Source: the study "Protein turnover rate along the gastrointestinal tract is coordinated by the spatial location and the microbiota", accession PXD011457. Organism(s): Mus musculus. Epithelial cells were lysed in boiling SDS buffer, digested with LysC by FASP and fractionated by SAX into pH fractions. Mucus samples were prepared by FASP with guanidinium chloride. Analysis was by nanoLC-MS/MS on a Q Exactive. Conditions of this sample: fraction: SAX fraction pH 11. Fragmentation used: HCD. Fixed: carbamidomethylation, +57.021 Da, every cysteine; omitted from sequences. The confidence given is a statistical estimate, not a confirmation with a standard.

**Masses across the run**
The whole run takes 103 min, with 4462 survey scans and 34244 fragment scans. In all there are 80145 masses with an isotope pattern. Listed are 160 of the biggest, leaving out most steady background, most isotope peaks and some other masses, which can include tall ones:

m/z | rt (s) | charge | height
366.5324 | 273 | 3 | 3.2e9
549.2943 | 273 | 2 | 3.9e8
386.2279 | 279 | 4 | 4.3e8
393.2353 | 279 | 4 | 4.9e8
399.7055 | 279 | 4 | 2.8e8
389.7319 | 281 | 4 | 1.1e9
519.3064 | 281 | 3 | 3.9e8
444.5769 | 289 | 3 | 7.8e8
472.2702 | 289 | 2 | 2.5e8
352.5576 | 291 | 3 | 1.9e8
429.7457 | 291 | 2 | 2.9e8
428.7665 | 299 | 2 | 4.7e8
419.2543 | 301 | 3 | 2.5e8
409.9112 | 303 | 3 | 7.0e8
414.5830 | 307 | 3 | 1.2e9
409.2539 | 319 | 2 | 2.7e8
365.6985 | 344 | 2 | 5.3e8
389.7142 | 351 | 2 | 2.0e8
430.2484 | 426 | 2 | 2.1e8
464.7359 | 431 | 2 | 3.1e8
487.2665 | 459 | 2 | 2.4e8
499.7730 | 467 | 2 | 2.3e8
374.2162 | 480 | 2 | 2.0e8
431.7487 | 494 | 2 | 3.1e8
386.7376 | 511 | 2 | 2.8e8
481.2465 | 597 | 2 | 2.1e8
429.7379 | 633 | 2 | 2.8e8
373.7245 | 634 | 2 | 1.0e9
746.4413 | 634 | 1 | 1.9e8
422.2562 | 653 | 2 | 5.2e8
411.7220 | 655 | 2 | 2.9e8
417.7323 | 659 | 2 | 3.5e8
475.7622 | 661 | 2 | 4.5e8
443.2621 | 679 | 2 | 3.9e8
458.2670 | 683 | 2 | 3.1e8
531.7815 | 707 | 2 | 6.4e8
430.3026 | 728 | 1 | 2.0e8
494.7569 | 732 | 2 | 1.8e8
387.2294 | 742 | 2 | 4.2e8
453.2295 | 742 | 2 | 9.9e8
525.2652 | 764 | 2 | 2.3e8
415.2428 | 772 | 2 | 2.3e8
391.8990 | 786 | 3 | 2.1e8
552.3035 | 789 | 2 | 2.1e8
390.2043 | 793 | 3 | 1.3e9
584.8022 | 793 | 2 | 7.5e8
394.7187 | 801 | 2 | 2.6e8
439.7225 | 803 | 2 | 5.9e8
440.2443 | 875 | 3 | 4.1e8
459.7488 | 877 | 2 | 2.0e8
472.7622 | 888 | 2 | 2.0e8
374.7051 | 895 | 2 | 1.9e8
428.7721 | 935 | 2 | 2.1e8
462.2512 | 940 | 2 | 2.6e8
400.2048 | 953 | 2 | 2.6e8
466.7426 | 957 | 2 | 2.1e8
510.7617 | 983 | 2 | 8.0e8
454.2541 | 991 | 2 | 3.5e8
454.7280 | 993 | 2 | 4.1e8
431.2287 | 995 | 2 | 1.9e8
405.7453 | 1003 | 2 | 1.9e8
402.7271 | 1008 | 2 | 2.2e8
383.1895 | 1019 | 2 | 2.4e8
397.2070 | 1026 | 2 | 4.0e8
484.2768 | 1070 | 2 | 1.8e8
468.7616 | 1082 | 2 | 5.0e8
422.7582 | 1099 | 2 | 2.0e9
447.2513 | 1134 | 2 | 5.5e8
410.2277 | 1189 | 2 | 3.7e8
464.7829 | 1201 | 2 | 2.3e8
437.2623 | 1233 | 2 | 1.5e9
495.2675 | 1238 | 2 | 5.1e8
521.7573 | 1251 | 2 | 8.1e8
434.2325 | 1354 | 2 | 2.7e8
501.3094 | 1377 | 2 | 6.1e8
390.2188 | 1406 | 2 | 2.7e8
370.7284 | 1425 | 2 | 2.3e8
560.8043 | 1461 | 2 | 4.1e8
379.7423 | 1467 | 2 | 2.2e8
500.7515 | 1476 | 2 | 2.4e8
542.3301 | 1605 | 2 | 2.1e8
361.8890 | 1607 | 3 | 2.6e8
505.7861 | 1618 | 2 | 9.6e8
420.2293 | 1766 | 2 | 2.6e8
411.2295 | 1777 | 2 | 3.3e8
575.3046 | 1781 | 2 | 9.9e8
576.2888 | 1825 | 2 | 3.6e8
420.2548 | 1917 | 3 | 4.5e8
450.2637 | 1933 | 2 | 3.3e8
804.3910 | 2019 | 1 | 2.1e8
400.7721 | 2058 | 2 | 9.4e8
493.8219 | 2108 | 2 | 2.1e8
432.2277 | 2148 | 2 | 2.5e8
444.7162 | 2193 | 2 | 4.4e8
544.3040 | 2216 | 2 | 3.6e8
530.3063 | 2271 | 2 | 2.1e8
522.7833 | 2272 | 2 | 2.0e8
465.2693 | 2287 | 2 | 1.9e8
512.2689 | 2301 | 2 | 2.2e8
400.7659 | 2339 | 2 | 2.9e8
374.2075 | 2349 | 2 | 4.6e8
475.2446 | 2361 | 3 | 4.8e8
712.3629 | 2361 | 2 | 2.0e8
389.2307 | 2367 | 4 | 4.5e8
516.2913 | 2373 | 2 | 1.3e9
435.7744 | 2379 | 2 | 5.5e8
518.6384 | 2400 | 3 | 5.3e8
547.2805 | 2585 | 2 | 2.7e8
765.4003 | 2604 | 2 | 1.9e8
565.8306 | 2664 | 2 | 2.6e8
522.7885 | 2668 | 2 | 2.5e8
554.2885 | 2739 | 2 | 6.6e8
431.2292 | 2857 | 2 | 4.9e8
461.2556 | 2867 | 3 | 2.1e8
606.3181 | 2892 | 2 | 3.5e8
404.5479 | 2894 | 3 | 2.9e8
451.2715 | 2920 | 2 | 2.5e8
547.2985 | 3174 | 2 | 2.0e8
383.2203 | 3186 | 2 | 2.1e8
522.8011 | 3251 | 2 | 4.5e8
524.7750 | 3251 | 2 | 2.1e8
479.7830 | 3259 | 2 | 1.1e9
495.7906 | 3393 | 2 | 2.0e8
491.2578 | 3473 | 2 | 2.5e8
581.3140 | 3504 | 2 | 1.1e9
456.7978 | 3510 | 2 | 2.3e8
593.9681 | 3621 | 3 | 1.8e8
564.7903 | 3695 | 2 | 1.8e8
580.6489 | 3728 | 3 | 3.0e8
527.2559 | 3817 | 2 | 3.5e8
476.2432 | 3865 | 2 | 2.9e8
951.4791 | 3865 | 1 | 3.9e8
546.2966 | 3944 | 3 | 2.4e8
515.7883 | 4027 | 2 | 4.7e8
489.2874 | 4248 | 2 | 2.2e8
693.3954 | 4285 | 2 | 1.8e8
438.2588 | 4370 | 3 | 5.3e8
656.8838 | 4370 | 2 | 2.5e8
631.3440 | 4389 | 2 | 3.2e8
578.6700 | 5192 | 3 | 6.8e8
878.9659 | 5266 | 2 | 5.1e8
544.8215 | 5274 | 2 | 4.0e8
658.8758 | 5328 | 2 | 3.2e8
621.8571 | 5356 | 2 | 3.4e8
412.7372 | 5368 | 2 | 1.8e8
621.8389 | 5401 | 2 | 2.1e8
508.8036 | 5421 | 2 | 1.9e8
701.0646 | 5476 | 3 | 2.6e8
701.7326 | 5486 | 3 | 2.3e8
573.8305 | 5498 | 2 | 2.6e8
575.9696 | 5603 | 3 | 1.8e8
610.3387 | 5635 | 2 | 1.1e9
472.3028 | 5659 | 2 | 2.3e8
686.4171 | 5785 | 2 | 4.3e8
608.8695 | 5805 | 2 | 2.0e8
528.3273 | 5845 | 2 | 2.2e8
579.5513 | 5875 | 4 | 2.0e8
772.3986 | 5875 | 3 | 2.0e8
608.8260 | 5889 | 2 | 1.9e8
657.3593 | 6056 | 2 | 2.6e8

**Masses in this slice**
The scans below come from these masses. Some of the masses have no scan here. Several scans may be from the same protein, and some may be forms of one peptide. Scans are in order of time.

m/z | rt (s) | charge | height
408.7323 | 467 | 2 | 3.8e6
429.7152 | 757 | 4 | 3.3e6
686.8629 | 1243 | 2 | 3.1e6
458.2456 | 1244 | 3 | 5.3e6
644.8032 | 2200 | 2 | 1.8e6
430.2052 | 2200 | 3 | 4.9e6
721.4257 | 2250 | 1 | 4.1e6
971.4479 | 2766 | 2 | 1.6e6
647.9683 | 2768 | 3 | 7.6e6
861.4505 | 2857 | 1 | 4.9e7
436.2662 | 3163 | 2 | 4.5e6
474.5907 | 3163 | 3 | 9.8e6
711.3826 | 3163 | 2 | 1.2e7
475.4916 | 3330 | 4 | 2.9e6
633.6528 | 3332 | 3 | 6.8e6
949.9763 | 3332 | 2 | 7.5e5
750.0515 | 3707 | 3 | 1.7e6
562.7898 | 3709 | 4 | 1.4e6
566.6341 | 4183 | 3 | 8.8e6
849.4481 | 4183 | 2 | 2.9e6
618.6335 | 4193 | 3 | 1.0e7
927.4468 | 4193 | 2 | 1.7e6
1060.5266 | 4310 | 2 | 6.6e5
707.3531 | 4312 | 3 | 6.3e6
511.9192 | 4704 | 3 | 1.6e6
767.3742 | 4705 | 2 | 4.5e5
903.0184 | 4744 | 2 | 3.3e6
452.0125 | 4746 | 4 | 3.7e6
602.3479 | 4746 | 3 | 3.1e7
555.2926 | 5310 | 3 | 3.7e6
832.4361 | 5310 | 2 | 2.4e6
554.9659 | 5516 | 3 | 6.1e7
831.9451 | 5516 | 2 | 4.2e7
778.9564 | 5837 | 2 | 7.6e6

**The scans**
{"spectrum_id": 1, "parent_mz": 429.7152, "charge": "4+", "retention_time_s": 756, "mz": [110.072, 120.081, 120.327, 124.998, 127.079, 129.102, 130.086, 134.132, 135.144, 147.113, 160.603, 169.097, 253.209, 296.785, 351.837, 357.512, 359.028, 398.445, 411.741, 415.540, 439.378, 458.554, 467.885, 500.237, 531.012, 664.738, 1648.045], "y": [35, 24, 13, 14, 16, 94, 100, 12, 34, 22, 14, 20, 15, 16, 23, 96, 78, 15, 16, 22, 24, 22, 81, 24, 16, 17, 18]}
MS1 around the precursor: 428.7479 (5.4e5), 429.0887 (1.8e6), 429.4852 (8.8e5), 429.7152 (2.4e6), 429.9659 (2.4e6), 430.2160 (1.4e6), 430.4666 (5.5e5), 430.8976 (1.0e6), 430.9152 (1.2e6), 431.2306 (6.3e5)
Candidates, best first: no reliable match

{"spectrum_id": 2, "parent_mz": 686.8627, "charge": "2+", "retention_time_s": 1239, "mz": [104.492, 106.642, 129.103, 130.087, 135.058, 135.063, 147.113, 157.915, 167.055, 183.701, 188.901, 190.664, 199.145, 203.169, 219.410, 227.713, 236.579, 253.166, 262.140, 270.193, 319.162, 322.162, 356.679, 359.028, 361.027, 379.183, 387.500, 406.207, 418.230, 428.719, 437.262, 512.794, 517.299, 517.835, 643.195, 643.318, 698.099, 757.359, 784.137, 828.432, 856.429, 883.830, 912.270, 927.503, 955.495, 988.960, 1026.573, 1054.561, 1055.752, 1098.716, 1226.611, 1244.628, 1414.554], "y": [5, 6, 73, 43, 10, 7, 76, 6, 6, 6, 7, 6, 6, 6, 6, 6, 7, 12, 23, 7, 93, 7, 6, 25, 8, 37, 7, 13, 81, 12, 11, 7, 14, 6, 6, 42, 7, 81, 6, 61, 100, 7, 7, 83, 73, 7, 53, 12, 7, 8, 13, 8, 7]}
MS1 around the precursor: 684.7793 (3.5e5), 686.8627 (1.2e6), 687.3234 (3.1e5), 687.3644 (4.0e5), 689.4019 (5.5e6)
Candidates, best first:
1. LRSNGDNVVVGDK: almost certain
From: Inositol 1,4,5-trisphosphate-gated calcium channel ITPR3 (Itpr3, P70227)
Annotation: 129.10 (y1-H2O) | 130.09 (y1-NH3) | 147.11 (y1) | 199.15 (int VV) | 253.17 (b2-NH3) | 262.14 (y2) | 270.19 (b2) | 319.16 (y3) | 322.16 (b6++) | 379.18 (b7++) | 418.23 (y4) | 428.72 (b8++) | 517.30 (y5) | 643.32 (b6) | 757.36 (b7) | 828.43 (a8) | 856.43 (b8) | 927.50 (a9) | 955.50 (b9) | 1026.57 (a10) | 1054.56 (b10) | 1226.61 (b12)

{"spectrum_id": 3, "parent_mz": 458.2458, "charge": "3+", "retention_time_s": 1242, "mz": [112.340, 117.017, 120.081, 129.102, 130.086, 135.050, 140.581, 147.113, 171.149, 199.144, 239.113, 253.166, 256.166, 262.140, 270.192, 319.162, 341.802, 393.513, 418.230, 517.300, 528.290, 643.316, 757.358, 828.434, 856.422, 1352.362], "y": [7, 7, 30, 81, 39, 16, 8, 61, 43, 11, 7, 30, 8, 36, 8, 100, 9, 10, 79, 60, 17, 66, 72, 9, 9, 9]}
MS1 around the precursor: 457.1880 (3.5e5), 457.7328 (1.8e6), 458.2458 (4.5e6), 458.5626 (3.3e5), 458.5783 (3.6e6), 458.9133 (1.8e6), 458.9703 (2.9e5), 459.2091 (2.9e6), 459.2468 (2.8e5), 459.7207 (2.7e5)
The same neutral mass as scan 2, at another charge and at about the same time. Shared peaks include that scan's b6, b7, b8, y1, y2, y3, y4 and y5.
Candidates, best first:
1. LRSNGDNVVVGDK: almost certain
From: Inositol 1,4,5-trisphosphate-gated calcium channel ITPR3 (Itpr3, P70227)
Annotation: 129.10 (y1-H2O) | 130.09 (y1-NH3) | 147.11 (y1) | 171.15 (int VV-CO) | 199.14 (int VV) | 253.17 (b2-NH3) | 256.17 (int VVG) | 262.14 (y2) | 270.19 (b2) | 319.16 (y3) | 418.23 (y4) | 517.30 (y5) | 528.29 (b5) | 643.32 (b6) | 757.36 (b7) | 828.43 (a8) | 856.42 (b8)

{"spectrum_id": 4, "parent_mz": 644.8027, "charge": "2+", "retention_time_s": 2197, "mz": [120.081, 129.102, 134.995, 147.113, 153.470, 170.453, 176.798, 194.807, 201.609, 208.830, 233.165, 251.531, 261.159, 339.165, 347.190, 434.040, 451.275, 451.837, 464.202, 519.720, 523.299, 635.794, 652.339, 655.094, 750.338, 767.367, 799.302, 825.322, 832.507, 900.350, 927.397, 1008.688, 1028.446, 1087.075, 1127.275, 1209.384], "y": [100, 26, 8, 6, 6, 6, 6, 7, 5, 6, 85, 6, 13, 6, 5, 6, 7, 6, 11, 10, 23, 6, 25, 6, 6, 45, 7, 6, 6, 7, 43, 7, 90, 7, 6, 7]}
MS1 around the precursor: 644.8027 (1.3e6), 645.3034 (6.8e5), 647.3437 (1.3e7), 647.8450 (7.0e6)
Candidates, best first:
1. FLTCDEYRGK: almost certain
From: Inositol 1,4,5-trisphosphate-gated calcium channel ITPR3 (Itpr3, P70227)
Annotation: 120.08 (immonium F) | 129.10 (y1-H2O) | 147.11 (y1) | 233.17 (a2) | 261.16 (b2) | 464.20 (y7++) | 523.30 (y4) | 635.79 (precursor-H2O++) | 652.34 (y5) | 750.34 (y6-NH3) | 767.37 (y6) | 927.40 (y7) | 1028.45 (y8)

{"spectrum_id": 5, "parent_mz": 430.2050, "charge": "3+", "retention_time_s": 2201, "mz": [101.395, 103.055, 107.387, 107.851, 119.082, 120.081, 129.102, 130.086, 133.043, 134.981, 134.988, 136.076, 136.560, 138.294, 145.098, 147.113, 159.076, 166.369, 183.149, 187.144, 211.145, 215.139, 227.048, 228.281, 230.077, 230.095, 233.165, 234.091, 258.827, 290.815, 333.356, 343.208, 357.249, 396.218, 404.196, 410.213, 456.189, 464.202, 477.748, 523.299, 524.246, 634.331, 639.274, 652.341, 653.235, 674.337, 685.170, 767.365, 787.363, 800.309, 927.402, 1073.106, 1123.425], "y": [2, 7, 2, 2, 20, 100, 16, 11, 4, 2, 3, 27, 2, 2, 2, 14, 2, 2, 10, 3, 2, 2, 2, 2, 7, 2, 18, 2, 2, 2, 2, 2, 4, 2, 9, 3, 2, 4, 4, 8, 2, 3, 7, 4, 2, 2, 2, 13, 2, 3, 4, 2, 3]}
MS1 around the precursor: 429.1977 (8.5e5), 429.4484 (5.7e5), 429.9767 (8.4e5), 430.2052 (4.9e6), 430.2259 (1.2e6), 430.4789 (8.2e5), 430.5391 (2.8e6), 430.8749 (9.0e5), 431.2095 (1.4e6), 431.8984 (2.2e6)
The same neutral mass as scan 4, in a different charge state and at about the same time. Shared peaks include scan 4's y1, y4, y5, y6, y7 and y7++.
Candidates, best first:
1. FLTCDEYRGK: almost certain
From: Inositol 1,4,5-trisphosphate-gated calcium channel ITPR3 (Itpr3, P70227)
Annotation: 120.08 (immonium F) | 129.10 (y1-H2O) | 130.09 (y1-NH3) | 133.04 (immonium C(cam)) | 136.08 (immonium Y) | 147.11 (y1) | 187.14 (int LT-CO) | 215.14 (int LT) | 233.17 (a2) | 343.21 (y3-NH3) | 464.20 (y7++) | 523.30 (y4) | 634.33 (y5-H2O) | 652.34 (y5) | 767.37 (y6) | 927.40 (y7)

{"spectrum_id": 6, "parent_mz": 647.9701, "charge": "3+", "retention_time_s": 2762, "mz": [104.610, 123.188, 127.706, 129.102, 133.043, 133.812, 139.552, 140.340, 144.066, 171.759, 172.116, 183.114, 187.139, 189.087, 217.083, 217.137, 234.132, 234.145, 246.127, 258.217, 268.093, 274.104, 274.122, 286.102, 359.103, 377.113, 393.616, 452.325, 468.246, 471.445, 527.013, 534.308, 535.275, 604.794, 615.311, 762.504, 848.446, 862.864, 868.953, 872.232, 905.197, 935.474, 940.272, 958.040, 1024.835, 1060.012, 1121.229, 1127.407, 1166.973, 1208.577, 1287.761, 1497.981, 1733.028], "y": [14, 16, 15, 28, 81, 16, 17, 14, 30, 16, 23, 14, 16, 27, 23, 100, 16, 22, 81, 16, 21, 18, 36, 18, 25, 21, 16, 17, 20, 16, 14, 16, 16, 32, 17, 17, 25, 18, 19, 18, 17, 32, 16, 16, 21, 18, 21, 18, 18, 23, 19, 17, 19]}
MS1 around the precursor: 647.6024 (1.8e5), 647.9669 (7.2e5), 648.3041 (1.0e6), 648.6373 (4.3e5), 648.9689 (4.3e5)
Candidates, best first:
1. DTCIMISGESGAGKTEASK: highly likely
From: Unconventional myosin-Id (Myo1d, Q5SYD0)
Annotation: 129.10 (y1-H2O) | 133.04 (immonium C(cam)) | 189.09 (a2) | 217.08 (b2) | 234.15 (y2) | 274.10 (int SGE) | 359.10 (b3-H2O) | 377.11 (b3) | 468.25 (y10++) | 535.28 (y5) | 604.79 (y13++) | 848.45 (y9) | 935.47 (y10) | 1208.58 (y13)

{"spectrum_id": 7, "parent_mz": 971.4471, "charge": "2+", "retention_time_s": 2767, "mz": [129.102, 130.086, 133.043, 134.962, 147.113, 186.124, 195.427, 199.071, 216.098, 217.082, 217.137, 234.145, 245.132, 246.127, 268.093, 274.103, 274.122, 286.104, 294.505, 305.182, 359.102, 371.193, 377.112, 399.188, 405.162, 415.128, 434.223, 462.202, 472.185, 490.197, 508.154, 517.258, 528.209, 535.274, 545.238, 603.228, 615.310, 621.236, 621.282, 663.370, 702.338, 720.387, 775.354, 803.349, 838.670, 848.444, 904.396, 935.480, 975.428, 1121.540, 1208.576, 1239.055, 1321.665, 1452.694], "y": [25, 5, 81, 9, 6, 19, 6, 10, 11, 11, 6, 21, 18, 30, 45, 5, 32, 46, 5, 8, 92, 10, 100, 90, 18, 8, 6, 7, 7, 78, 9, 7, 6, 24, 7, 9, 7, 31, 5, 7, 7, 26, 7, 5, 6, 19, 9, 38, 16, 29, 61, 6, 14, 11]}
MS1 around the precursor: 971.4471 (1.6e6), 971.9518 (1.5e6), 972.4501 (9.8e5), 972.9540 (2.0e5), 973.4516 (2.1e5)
The same neutral mass as scan 6, at another charge and at about the same time. The peaks in common include scan 6's b2, b3, y2, y5, y9, y10 and y13.
Candidates, best first:
1. DTCIMISGESGAGKTEASK: almost certain
From: Unconventional myosin-Id (Myo1d, Q5SYD0)
Annotation: 129.10 (y1-H2O) | 130.09 (y1-NH3) | 133.04 (immonium C(cam)) | 147.11 (y1) | 186.12 (int GK) | 199.07 (b2-H2O) | 216.10 (int SGA) | 217.08 (b2) | 217.14 (int IM-CO) | 234.15 (y2) | 245.13 (int IM) | 246.13 (int CI-CO) | 274.10 (int SGE) | 274.12 (int CI) | 305.18 (y3) | 359.10 (b3-H2O) | 377.11 (b3) | 405.16 (int CIM) | 434.22 (y4) | 462.20 (a4) | 472.19 (b4-H2O) | 490.20 (b4) | 517.26 (y5-H2O) | 535.27 (y5) | 603.23 (b5-H2O) | 621.24 (b5) | 663.37 (y6) | 720.39 (y7) | 803.35 (b7-H2O) | 848.44 (y9) | 935.48 (y10) | 1121.54 (y12) | 1208.58 (y13) | 1321.67 (y14) | 1452.69 (y15)

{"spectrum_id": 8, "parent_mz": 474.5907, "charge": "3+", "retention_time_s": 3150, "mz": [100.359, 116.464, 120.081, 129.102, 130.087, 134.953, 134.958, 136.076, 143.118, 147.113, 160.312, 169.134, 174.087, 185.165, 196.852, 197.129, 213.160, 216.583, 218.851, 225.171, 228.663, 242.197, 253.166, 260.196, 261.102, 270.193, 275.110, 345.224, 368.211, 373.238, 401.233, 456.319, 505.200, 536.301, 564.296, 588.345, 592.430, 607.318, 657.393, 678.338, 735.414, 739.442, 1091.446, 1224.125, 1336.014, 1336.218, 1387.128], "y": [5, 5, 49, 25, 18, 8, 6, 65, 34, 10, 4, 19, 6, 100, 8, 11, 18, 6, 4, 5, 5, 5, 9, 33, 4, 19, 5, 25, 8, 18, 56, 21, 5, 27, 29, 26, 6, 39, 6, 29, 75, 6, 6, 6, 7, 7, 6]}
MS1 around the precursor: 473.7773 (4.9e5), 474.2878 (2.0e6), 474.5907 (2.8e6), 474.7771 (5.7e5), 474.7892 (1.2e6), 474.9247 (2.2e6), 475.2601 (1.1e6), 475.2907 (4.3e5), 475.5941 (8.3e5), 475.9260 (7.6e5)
Candidates, best first:
1. RLMYNSSNPVLK: almost certain
From: Unconventional myosin-Id (Myo1d, Q5SYD0)
Annotation: 129.10 (y1-H2O) | 130.09 (y1-NH3) | 136.08 (immonium Y) | 147.11 (y1) | 228.66 (y4++) | 242.20 (a2) | 253.17 (b2-NH3) | 260.20 (y2) | 270.19 (b2) | 373.24 (a3) | 401.23 (b3) | 456.32 (y4) | 536.30 (a4) | 564.30 (b4) | 657.39 (y6) | 678.34 (b5)

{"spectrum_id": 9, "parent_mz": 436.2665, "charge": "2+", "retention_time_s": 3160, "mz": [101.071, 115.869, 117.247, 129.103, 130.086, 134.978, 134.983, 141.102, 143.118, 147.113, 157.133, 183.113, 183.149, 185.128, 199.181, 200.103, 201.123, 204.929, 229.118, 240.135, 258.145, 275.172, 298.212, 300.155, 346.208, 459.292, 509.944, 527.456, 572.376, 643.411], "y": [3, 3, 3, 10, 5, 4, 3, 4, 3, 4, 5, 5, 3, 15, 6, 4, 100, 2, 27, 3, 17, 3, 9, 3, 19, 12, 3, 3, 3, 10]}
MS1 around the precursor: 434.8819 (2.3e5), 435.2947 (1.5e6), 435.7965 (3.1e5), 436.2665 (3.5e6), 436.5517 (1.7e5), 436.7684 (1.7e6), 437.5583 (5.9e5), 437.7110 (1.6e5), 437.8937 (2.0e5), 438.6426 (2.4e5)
Candidates, best first:
1. DLAIIAQK: almost certain
From: Arsenite methyltransferase (As3mt, Q91WU5)
Annotation: 101.07 (immonium Q) | 129.10 (y1-H2O) | 130.09 (y1-NH3) | 147.11 (y1) | 157.13 (int LA-CO) | 185.13 (int LA) | 200.10 (int AQ) | 201.12 (a2) | 229.12 (b2) | 258.15 (y2-NH3) | 275.17 (y2) | 298.21 (int LAI) | 300.16 (b3) | 346.21 (y3) | 459.29 (y4) | 572.38 (y5) | 643.41 (y6)

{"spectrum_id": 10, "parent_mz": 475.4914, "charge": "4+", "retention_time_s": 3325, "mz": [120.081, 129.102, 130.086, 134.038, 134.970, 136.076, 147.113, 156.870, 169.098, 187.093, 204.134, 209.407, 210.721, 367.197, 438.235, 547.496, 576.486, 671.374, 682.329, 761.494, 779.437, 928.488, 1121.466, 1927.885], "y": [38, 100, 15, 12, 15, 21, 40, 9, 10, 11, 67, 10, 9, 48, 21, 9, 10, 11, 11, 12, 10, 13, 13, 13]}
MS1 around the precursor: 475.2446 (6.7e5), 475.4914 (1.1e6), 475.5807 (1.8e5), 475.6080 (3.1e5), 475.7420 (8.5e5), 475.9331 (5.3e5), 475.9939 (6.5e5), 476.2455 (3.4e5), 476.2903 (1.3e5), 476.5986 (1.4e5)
Candidates, best first:
1. KLIERCGFQDDVAYGK: highly likely
From: Unconventional myosin-Id (Myo1d, Q5SYD0)
Annotation: 120.08 (immonium F) | 129.10 (y1-H2O) | 130.09 (y1-NH3) | 136.08 (immonium Y) | 147.11 (y1) | 204.13 (y2) | 367.20 (y3) | 438.24 (y4)

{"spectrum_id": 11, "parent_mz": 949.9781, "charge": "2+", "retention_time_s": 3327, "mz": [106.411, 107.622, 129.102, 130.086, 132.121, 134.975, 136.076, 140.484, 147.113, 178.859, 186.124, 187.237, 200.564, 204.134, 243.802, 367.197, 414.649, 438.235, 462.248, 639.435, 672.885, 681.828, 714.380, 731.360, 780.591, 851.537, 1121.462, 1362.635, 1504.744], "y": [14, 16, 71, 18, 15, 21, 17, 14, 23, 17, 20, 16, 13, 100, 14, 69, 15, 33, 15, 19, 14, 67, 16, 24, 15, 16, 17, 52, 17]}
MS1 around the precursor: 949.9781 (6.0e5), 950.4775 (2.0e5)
Same neutral mass as scan 10, at another charge and at about the same time. Recurring here: scan 10's y1, y2, y3 and y4.
Candidates, best first:
1. KLIERCGFQDDVAYGK: highly likely
From: Unconventional myosin-Id (Myo1d, Q5SYD0)
Annotation: 129.10 (y1-H2O) | 130.09 (y1-NH3) | 136.08 (immonium Y) | 147.11 (y1) | 186.12 (y2-H2O) | 204.13 (y2) | 367.20 (y3) | 438.24 (y4) | 681.83 (b11++) | 731.36 (b12++) | 1362.64 (b11)

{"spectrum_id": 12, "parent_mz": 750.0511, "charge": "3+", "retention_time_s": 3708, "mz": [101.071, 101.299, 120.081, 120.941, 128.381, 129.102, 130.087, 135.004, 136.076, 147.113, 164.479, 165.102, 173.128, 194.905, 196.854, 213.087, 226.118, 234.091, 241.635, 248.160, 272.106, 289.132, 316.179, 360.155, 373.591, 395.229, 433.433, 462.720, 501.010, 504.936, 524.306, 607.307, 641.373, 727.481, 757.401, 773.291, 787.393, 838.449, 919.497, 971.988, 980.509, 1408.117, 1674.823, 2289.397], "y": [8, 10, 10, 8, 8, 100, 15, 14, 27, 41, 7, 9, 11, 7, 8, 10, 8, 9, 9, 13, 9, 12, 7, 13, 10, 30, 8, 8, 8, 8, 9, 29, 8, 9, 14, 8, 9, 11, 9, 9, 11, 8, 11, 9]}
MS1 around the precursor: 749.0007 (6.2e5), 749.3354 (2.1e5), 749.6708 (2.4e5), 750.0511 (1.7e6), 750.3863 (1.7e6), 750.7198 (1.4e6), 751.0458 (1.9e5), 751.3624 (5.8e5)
Candidates, best first:
1. KCTVSVETRLNQPQPDFTK: highly likely
From: Unconventional myosin-Id (Myo1d, Q5SYD0)
Annotation: 101.07 (immonium Q) | 120.08 (immonium F) | 129.10 (y1-H2O) | 130.09 (y1-NH3) | 147.11 (y1) | 248.16 (y2) | 272.11 (b2-NH3) | 289.13 (b2) | 360.16 (int PDF) | 395.23 (y3) | 607.31 (y5) | 757.40 (b13++) | 787.39 (y13++) | 971.99 (y17-NH3++) | 980.51 (y17++)

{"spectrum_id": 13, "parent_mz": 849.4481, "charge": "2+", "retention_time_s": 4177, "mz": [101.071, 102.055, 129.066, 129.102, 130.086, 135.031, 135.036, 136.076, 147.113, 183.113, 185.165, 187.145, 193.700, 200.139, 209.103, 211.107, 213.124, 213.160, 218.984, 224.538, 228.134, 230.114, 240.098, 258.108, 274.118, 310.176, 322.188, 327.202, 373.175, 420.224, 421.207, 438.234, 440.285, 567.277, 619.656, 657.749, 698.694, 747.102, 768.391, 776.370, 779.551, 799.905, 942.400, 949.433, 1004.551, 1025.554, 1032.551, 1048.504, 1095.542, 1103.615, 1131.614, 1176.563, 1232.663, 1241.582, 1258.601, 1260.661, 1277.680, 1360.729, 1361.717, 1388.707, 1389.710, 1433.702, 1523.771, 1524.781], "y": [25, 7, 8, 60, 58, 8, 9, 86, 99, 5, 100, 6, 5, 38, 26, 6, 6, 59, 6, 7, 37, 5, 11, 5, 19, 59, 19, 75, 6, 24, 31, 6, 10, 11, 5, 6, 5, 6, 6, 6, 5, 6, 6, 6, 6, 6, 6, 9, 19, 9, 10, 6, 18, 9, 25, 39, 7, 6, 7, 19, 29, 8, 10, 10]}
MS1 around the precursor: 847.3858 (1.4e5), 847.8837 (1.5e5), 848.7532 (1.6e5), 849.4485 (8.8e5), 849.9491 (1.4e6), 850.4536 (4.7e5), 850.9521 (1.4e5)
Candidates, best first:
1. VLNIYGRDTVEQYK: almost certain
From: Unconventional myosin-Id (Myo1d, Q5SYD0)
Annotation: 101.07 (immonium Q) | 102.06 (immonium E) | 129.10 (y1-H2O) | 130.09 (y1-NH3) | 136.08 (immonium Y) | 147.11 (y1) | 185.17 (a2) | 200.14 (int LN-CO) | 213.16 (b2) | 228.13 (int LN) | 230.11 (int EQ-CO) | 240.10 (int EQ-H2O) | 258.11 (int EQ) | 310.18 (y2) | 327.20 (b3) | 420.22 (y3-H2O) | 421.21 (y3-NH3) | 438.23 (y3) | 440.29 (b4) | 567.28 (y4) | 799.91 (y13++) | 1004.55 (a9) | 1032.55 (b9) | 1095.54 (y9) | 1103.62 (a10) | 1131.61 (b10) | 1232.66 (a11) | 1241.58 (y10-NH3) | 1258.60 (y10) | 1260.66 (b11) | 1360.73 (a12) | 1388.71 (b12) | 1389.71 (b12 13C)

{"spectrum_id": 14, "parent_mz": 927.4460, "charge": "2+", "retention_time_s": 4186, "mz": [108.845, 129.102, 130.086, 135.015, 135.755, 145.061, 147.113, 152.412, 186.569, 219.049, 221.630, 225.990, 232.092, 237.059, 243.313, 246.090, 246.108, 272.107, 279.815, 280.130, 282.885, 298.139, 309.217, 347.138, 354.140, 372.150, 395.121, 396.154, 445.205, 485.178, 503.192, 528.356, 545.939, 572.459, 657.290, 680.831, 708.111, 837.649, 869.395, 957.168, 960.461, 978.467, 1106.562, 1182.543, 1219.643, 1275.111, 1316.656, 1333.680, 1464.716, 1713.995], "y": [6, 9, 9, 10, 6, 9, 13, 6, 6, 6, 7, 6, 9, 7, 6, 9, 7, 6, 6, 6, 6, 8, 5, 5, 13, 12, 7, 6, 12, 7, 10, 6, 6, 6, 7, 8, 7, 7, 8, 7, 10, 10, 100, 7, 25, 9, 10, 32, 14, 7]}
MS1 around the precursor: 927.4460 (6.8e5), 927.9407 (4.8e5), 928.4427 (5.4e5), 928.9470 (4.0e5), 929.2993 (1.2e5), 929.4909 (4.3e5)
Candidates, best first:
1. SGSGTMNLGGSLTRQMEK: highly likely
From: Isoform 2 of F-actin-capping protein subunit beta (Capzb, P47757-2) (or a close relative)
Annotation: 129.10 (y1-H2O) | 130.09 (y1-NH3) | 145.06 (b2) | 147.11 (y1) | 232.09 (b3) | 246.09 (int MN) | 246.11 (int SGT) | 347.14 (int TMN) | 372.15 (b5-H2O) | 503.19 (b6-H2O) | 1106.56 (y10) | 1219.64 (y11) | 1316.66 (y12-NH3) | 1333.68 (y12) | 1464.72 (y13)

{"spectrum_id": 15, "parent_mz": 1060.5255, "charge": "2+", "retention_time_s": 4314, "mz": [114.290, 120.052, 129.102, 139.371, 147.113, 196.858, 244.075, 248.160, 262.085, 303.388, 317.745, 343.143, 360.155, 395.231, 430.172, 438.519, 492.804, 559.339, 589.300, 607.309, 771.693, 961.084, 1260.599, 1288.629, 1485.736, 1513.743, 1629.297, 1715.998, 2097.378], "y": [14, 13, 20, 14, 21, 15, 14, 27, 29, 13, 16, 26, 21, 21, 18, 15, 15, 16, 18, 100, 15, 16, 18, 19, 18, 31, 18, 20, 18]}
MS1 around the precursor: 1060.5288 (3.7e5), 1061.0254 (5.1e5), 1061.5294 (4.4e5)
Relative to scan 12, this peptide measures about 128.10 Da lighter. Recurring here: that scan's y1, y2, y3 and y5.
Candidates, best first:
1. CTVSVETRLNQPQPDFTK: highly likely
From: Unconventional myosin-Id (Myo1d, Q5SYD0)
Annotation: 129.10 (y1-H2O) | 147.11 (y1) | 244.08 (b2-H2O) | 248.16 (y2) | 262.09 (b2) | 343.14 (b3-H2O) | 360.16 (int PDF) | 395.23 (y3) | 430.17 (b4-H2O) | 589.30 (y5-H2O) | 607.31 (y5) | 1288.63 (b11) | 1513.74 (b13)

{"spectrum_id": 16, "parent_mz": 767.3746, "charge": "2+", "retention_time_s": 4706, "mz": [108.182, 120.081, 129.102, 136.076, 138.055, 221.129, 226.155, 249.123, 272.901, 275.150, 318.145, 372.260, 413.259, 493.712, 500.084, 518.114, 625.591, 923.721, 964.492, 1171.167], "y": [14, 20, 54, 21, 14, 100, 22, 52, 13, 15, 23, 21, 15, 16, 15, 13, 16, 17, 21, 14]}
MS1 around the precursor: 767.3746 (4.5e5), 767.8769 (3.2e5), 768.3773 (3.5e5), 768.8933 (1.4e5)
Candidates, best first:
1. TFSYAGFEMQPKK: highly likely
From: T-complex protein 1 subunit eta (Cct7, P80313)
Annotation: 120.08 (immonium F) | 129.10 (y1-H2O) | 136.08 (immonium Y) | 221.13 (a2) | 226.16 (int PK) | 249.12 (b2) | 318.15 (b3-H2O) | 372.26 (y3) | 964.49 (y8)

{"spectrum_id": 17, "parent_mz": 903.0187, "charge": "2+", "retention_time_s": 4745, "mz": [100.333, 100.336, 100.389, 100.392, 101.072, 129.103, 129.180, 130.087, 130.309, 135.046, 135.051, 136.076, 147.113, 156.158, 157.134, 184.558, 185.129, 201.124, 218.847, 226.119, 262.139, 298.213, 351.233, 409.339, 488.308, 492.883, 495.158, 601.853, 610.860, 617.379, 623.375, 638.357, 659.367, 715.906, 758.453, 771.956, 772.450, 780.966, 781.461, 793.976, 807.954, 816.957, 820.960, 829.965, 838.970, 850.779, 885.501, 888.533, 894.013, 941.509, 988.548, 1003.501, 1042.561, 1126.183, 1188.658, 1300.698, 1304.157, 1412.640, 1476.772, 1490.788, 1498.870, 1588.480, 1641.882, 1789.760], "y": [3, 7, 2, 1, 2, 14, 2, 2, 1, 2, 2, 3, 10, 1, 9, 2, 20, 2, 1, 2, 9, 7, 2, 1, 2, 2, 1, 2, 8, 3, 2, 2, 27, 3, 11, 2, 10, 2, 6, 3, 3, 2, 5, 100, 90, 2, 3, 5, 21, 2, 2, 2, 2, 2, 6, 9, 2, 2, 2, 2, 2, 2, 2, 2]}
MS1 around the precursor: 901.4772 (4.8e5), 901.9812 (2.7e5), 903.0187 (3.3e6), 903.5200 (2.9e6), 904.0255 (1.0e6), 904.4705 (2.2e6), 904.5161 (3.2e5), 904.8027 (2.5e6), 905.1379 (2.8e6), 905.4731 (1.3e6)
Candidates, best first:
1. ALLYRTVATGRDIIDK: almost certain
From: Unconventional myosin-Id (Myo1d, Q5SYD0)
Annotation: 129.10 (y1-H2O) | 130.09 (y1-NH3) | 136.08 (immonium Y) | 147.11 (y1) | 157.13 (a2) | 185.13 (b2) | 201.12 (int TV) | 262.14 (y2) | 298.21 (b3) | 488.31 (y4) | 601.85 (b11++) | 617.38 (b5) | 659.37 (b12++) | 715.91 (b13++) | 772.45 (b14++) | 820.96 (b15-H2O++) | 829.97 (b15++) | 888.53 (b8) | 894.01 (precursor-H2O++) | 988.55 (y9) | 1188.66 (y11) | 1300.70 (b12-NH3) | 1490.79 (y13-NH3) | 1641.88 (b15-NH3)

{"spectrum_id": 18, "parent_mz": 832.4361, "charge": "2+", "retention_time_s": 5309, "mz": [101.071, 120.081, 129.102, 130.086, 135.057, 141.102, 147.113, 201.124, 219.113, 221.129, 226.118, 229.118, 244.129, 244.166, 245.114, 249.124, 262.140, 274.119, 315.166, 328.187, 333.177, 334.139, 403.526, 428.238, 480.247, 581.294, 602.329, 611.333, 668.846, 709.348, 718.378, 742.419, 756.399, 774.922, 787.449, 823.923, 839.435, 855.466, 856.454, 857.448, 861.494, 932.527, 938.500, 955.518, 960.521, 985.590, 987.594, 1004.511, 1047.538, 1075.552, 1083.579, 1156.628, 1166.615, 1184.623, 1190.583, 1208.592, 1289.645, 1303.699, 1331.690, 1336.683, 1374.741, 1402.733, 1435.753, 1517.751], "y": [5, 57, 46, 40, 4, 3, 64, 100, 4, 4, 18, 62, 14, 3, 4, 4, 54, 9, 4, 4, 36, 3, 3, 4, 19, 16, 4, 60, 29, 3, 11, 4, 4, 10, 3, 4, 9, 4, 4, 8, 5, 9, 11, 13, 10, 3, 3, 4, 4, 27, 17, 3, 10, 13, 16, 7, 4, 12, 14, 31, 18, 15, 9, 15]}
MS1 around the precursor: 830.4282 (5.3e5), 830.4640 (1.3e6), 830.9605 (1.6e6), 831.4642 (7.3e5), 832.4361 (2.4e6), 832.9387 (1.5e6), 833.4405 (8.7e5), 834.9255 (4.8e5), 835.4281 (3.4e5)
Candidates, best first:
1. DIVN(deam)GLRSVQTFADK: almost certain
From: Isoform 2 of F-actin-capping protein subunit beta (Capzb, P47757-2) (or a close relative)
Annotation: 101.07 (immonium Q) | 120.08 (immonium F) | 129.10 (y1-H2O) | 130.09 (y1-NH3) | 147.11 (y1) | 201.12 (a2) | 219.11 (int FA) | 221.13 (int TF-CO) | 229.12 (b2) | 244.13 (y2-H2O) | 245.11 (y2-NH3) | 249.12 (int TF) | 262.14 (y2) | 315.17 (y3-H2O) | 328.19 (b3) | 333.18 (y3) | 334.14 (int FAD) | 480.25 (y4) | 581.29 (y5) | 602.33 (y11-H2O++) | 611.33 (y11++) | 668.85 (y12++) | 709.35 (y6) | 718.38 (y13++) | 774.92 (y14++) | 823.92 (precursor-NH3++) | 856.45 (b8) | 938.50 (b9-NH3) | 955.52 (b9) | 1083.58 (b10) | 1156.63 (a11) | 1166.62 (b11-H2O) | 1184.62 (b11) | 1303.70 (a12) | 1331.69 (b12) | 1336.68 (y12) | 1374.74 (a13) | 1402.73 (b13) | 1435.75 (y13) | 1517.75 (b14)

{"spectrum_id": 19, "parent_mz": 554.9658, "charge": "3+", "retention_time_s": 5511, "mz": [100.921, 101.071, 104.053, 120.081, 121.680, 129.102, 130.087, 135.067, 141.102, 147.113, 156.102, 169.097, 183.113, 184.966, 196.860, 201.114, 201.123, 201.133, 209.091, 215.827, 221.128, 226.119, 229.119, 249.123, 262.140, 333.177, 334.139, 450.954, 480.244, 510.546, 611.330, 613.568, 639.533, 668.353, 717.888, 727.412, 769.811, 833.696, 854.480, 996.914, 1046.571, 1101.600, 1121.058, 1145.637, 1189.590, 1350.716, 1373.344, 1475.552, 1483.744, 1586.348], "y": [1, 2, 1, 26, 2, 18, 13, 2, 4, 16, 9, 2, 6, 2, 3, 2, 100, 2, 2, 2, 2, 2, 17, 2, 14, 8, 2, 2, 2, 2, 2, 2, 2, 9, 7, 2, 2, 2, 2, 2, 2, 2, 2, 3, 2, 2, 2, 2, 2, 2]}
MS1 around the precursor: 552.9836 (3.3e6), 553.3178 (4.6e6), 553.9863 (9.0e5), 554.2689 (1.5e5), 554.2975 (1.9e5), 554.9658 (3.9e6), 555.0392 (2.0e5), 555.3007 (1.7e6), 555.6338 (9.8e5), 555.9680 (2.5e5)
Against scan 18, the neutral mass is about 0.98 Da lighter. Shared peaks include scan 18's b2, y1, y2, y3, y4 and y11++. Shifted by that mass, divided by the ion's charge: that scan's y12++ to 668.35, y13++ to 717.89.
Candidates, best first:
1. DIVNGLRSVQTFADK: almost certain
From: Isoform 2 of F-actin-capping protein subunit beta (Capzb, P47757-2) (or a close relative)
Annotation: 101.07 (immonium Q) | 120.08 (immonium F) | 129.10 (y1-H2O) | 130.09 (y1-NH3) | 147.11 (y1) | 201.12 (a2) | 221.13 (int TF-CO) | 229.12 (b2) | 249.12 (int TF) | 262.14 (y2) | 333.18 (y3) | 334.14 (int FAD) | 480.24 (y4) | 611.33 (y11++) | 668.35 (y12++) | 717.89 (y13++)

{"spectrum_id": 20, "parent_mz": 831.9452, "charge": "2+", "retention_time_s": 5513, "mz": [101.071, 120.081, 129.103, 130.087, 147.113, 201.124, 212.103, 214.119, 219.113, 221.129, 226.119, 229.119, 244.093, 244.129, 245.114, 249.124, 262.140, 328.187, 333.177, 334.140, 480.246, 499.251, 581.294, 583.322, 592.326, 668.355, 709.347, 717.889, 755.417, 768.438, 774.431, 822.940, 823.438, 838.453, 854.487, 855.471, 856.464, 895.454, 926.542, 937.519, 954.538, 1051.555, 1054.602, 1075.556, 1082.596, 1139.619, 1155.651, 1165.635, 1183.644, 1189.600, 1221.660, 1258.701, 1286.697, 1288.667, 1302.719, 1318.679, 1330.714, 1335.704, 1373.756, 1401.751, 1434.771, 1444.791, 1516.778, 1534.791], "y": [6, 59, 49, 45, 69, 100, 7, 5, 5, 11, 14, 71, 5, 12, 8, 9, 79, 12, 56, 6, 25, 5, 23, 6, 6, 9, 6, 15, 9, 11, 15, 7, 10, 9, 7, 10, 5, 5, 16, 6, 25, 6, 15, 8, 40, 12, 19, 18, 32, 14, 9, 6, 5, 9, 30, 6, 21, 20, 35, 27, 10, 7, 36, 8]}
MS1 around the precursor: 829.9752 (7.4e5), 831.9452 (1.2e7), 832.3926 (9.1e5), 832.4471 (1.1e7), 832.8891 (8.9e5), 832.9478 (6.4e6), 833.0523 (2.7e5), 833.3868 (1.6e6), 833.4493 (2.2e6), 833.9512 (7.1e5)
Same neutral mass as scan 19, in a different charge state and at about the same time. The peaks in common include that scan's b2, y1, y2, y3, y4, y12++ and y13++.
Candidates, best first:
1. DIVNGLRSVQTFADK: almost certain
From: Isoform 2 of F-actin-capping protein subunit beta (Capzb, P47757-2) (or a close relative)
Annotation: 101.07 (immonium Q) | 120.08 (immonium F) | 129.10 (y1-H2O) | 130.09 (y1-NH3) | 147.11 (y1) | 201.12 (a2) | 214.12 (int VN) | 219.11 (int FA) | 221.13 (int TF-CO) | 229.12 (b2) | 244.13 (y2-H2O) | 245.11 (y2-NH3) | 249.12 (int TF) | 262.14 (y2) | 328.19 (b3) | 333.18 (y3) | 334.14 (int FAD) | 480.25 (y4) | 499.25 (b5) | 581.29 (y5) | 583.32 (b11-H2O++) | 592.33 (b11++) | 668.36 (y12++) | 709.35 (y6) | 717.89 (y13++) | 768.44 (b7) | 774.43 (y14++) | 822.94 (precursor-H2O++) | 823.44 (precursor-NH3++) | 855.47 (b8) | 895.45 (y8) | 926.54 (a9) | 937.52 (b9-NH3) | 954.54 (b9) | 1051.56 (y9) | 1054.60 (a10) | 1082.60 (b10) | 1155.65 (a11) | 1165.64 (b11-H2O) | 1183.64 (b11) | 1221.66 (y11) | 1302.72 (a12) | 1318.68 (y12-NH3) | 1330.71 (b12) | 1335.70 (y12) | 1373.76 (a13) | 1401.75 (b13) | 1434.77 (y13) | 1516.78 (b14)

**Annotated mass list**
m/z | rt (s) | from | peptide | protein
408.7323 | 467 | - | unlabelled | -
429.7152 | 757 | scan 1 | unlabelled | -
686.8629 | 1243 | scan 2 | LRSNGDNVVVGDK | Itpr3
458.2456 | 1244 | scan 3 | LRSNGDNVVVGDK | Itpr3
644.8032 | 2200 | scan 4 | FLTCDEYRGK | Itpr3
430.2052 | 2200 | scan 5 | FLTCDEYRGK | Itpr3
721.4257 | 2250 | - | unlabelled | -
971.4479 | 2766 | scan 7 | DTCIMISGESGAGKTEASK | Myo1d
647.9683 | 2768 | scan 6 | DTCIMISGESGAGKTEASK | Myo1d
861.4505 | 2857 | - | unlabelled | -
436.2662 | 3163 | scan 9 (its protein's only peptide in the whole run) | DLAIIAQK | As3mt (rests on one peptide)
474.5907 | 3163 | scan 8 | RLMYNSSNPVLK | Myo1d
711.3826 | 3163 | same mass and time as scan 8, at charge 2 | RLMYNSSNPVLK | Myo1d
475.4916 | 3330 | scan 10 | KLIERCGFQDDVAYGK | Myo1d
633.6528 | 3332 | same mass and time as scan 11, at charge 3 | KLIERCGFQDDVAYGK | Myo1d
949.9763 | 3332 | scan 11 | KLIERCGFQDDVAYGK | Myo1d
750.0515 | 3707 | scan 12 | KCTVSVETRLNQPQPDFTK | Myo1d
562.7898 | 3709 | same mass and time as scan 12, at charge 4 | KCTVSVETRLNQPQPDFTK | Myo1d
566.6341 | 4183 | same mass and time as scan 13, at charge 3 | VLNIYGRDTVEQYK | Myo1d
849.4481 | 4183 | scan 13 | VLNIYGRDTVEQYK | Myo1d
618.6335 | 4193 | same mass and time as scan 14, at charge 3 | SGSGTMNLGGSLTRQMEK | Capzb (or a close relative)
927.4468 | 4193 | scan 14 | SGSGTMNLGGSLTRQMEK | Capzb (or a close relative)
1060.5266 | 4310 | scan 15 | CTVSVETRLNQPQPDFTK | Myo1d
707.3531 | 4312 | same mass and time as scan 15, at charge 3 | CTVSVETRLNQPQPDFTK | Myo1d
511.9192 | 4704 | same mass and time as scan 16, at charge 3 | TFSYAGFEMQPKK | Cct7
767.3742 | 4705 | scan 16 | TFSYAGFEMQPKK | Cct7
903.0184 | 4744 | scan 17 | ALLYRTVATGRDIIDK | Myo1d
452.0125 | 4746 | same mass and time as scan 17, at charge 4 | ALLYRTVATGRDIIDK | Myo1d
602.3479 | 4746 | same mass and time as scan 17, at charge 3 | ALLYRTVATGRDIIDK | Myo1d
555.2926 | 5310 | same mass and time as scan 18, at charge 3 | DIVN(deam)GLRSVQTFADK | Capzb (or a close relative)
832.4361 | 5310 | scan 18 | DIVN(deam)GLRSVQTFADK | Capzb (or a close relative)
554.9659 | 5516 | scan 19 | DIVNGLRSVQTFADK | Capzb (or a close relative)
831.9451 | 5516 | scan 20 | DIVNGLRSVQTFADK | Capzb (or a close relative)
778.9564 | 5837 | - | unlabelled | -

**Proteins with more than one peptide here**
- Scans 2, 3, 4 and 5: 2 peptides of Inositol 1,4,5-trisphosphate-gated calcium channel ITPR3 (Itpr3, P70227). These scans cover residues 170-182 and 251-260 of its 2670 residues.
- Scans 6, 7, 8, 10, 11, 12, 13, 15 and 17: 7 peptides of Unconventional myosin-Id (Myo1d, Q5SYD0). These scans cover residues 54-67, 95-113, 314-329, 533-544, 661-676 and 976-994 of its 1006 residues.
- Scans 14, 18, 19 and 20: 2 peptides of Isoform 2 of F-actin-capping protein subunit beta (Capzb, P47757-2). These scans cover residues 182-199 and 238-252 of its 272 residues. Each could also come from a close relative.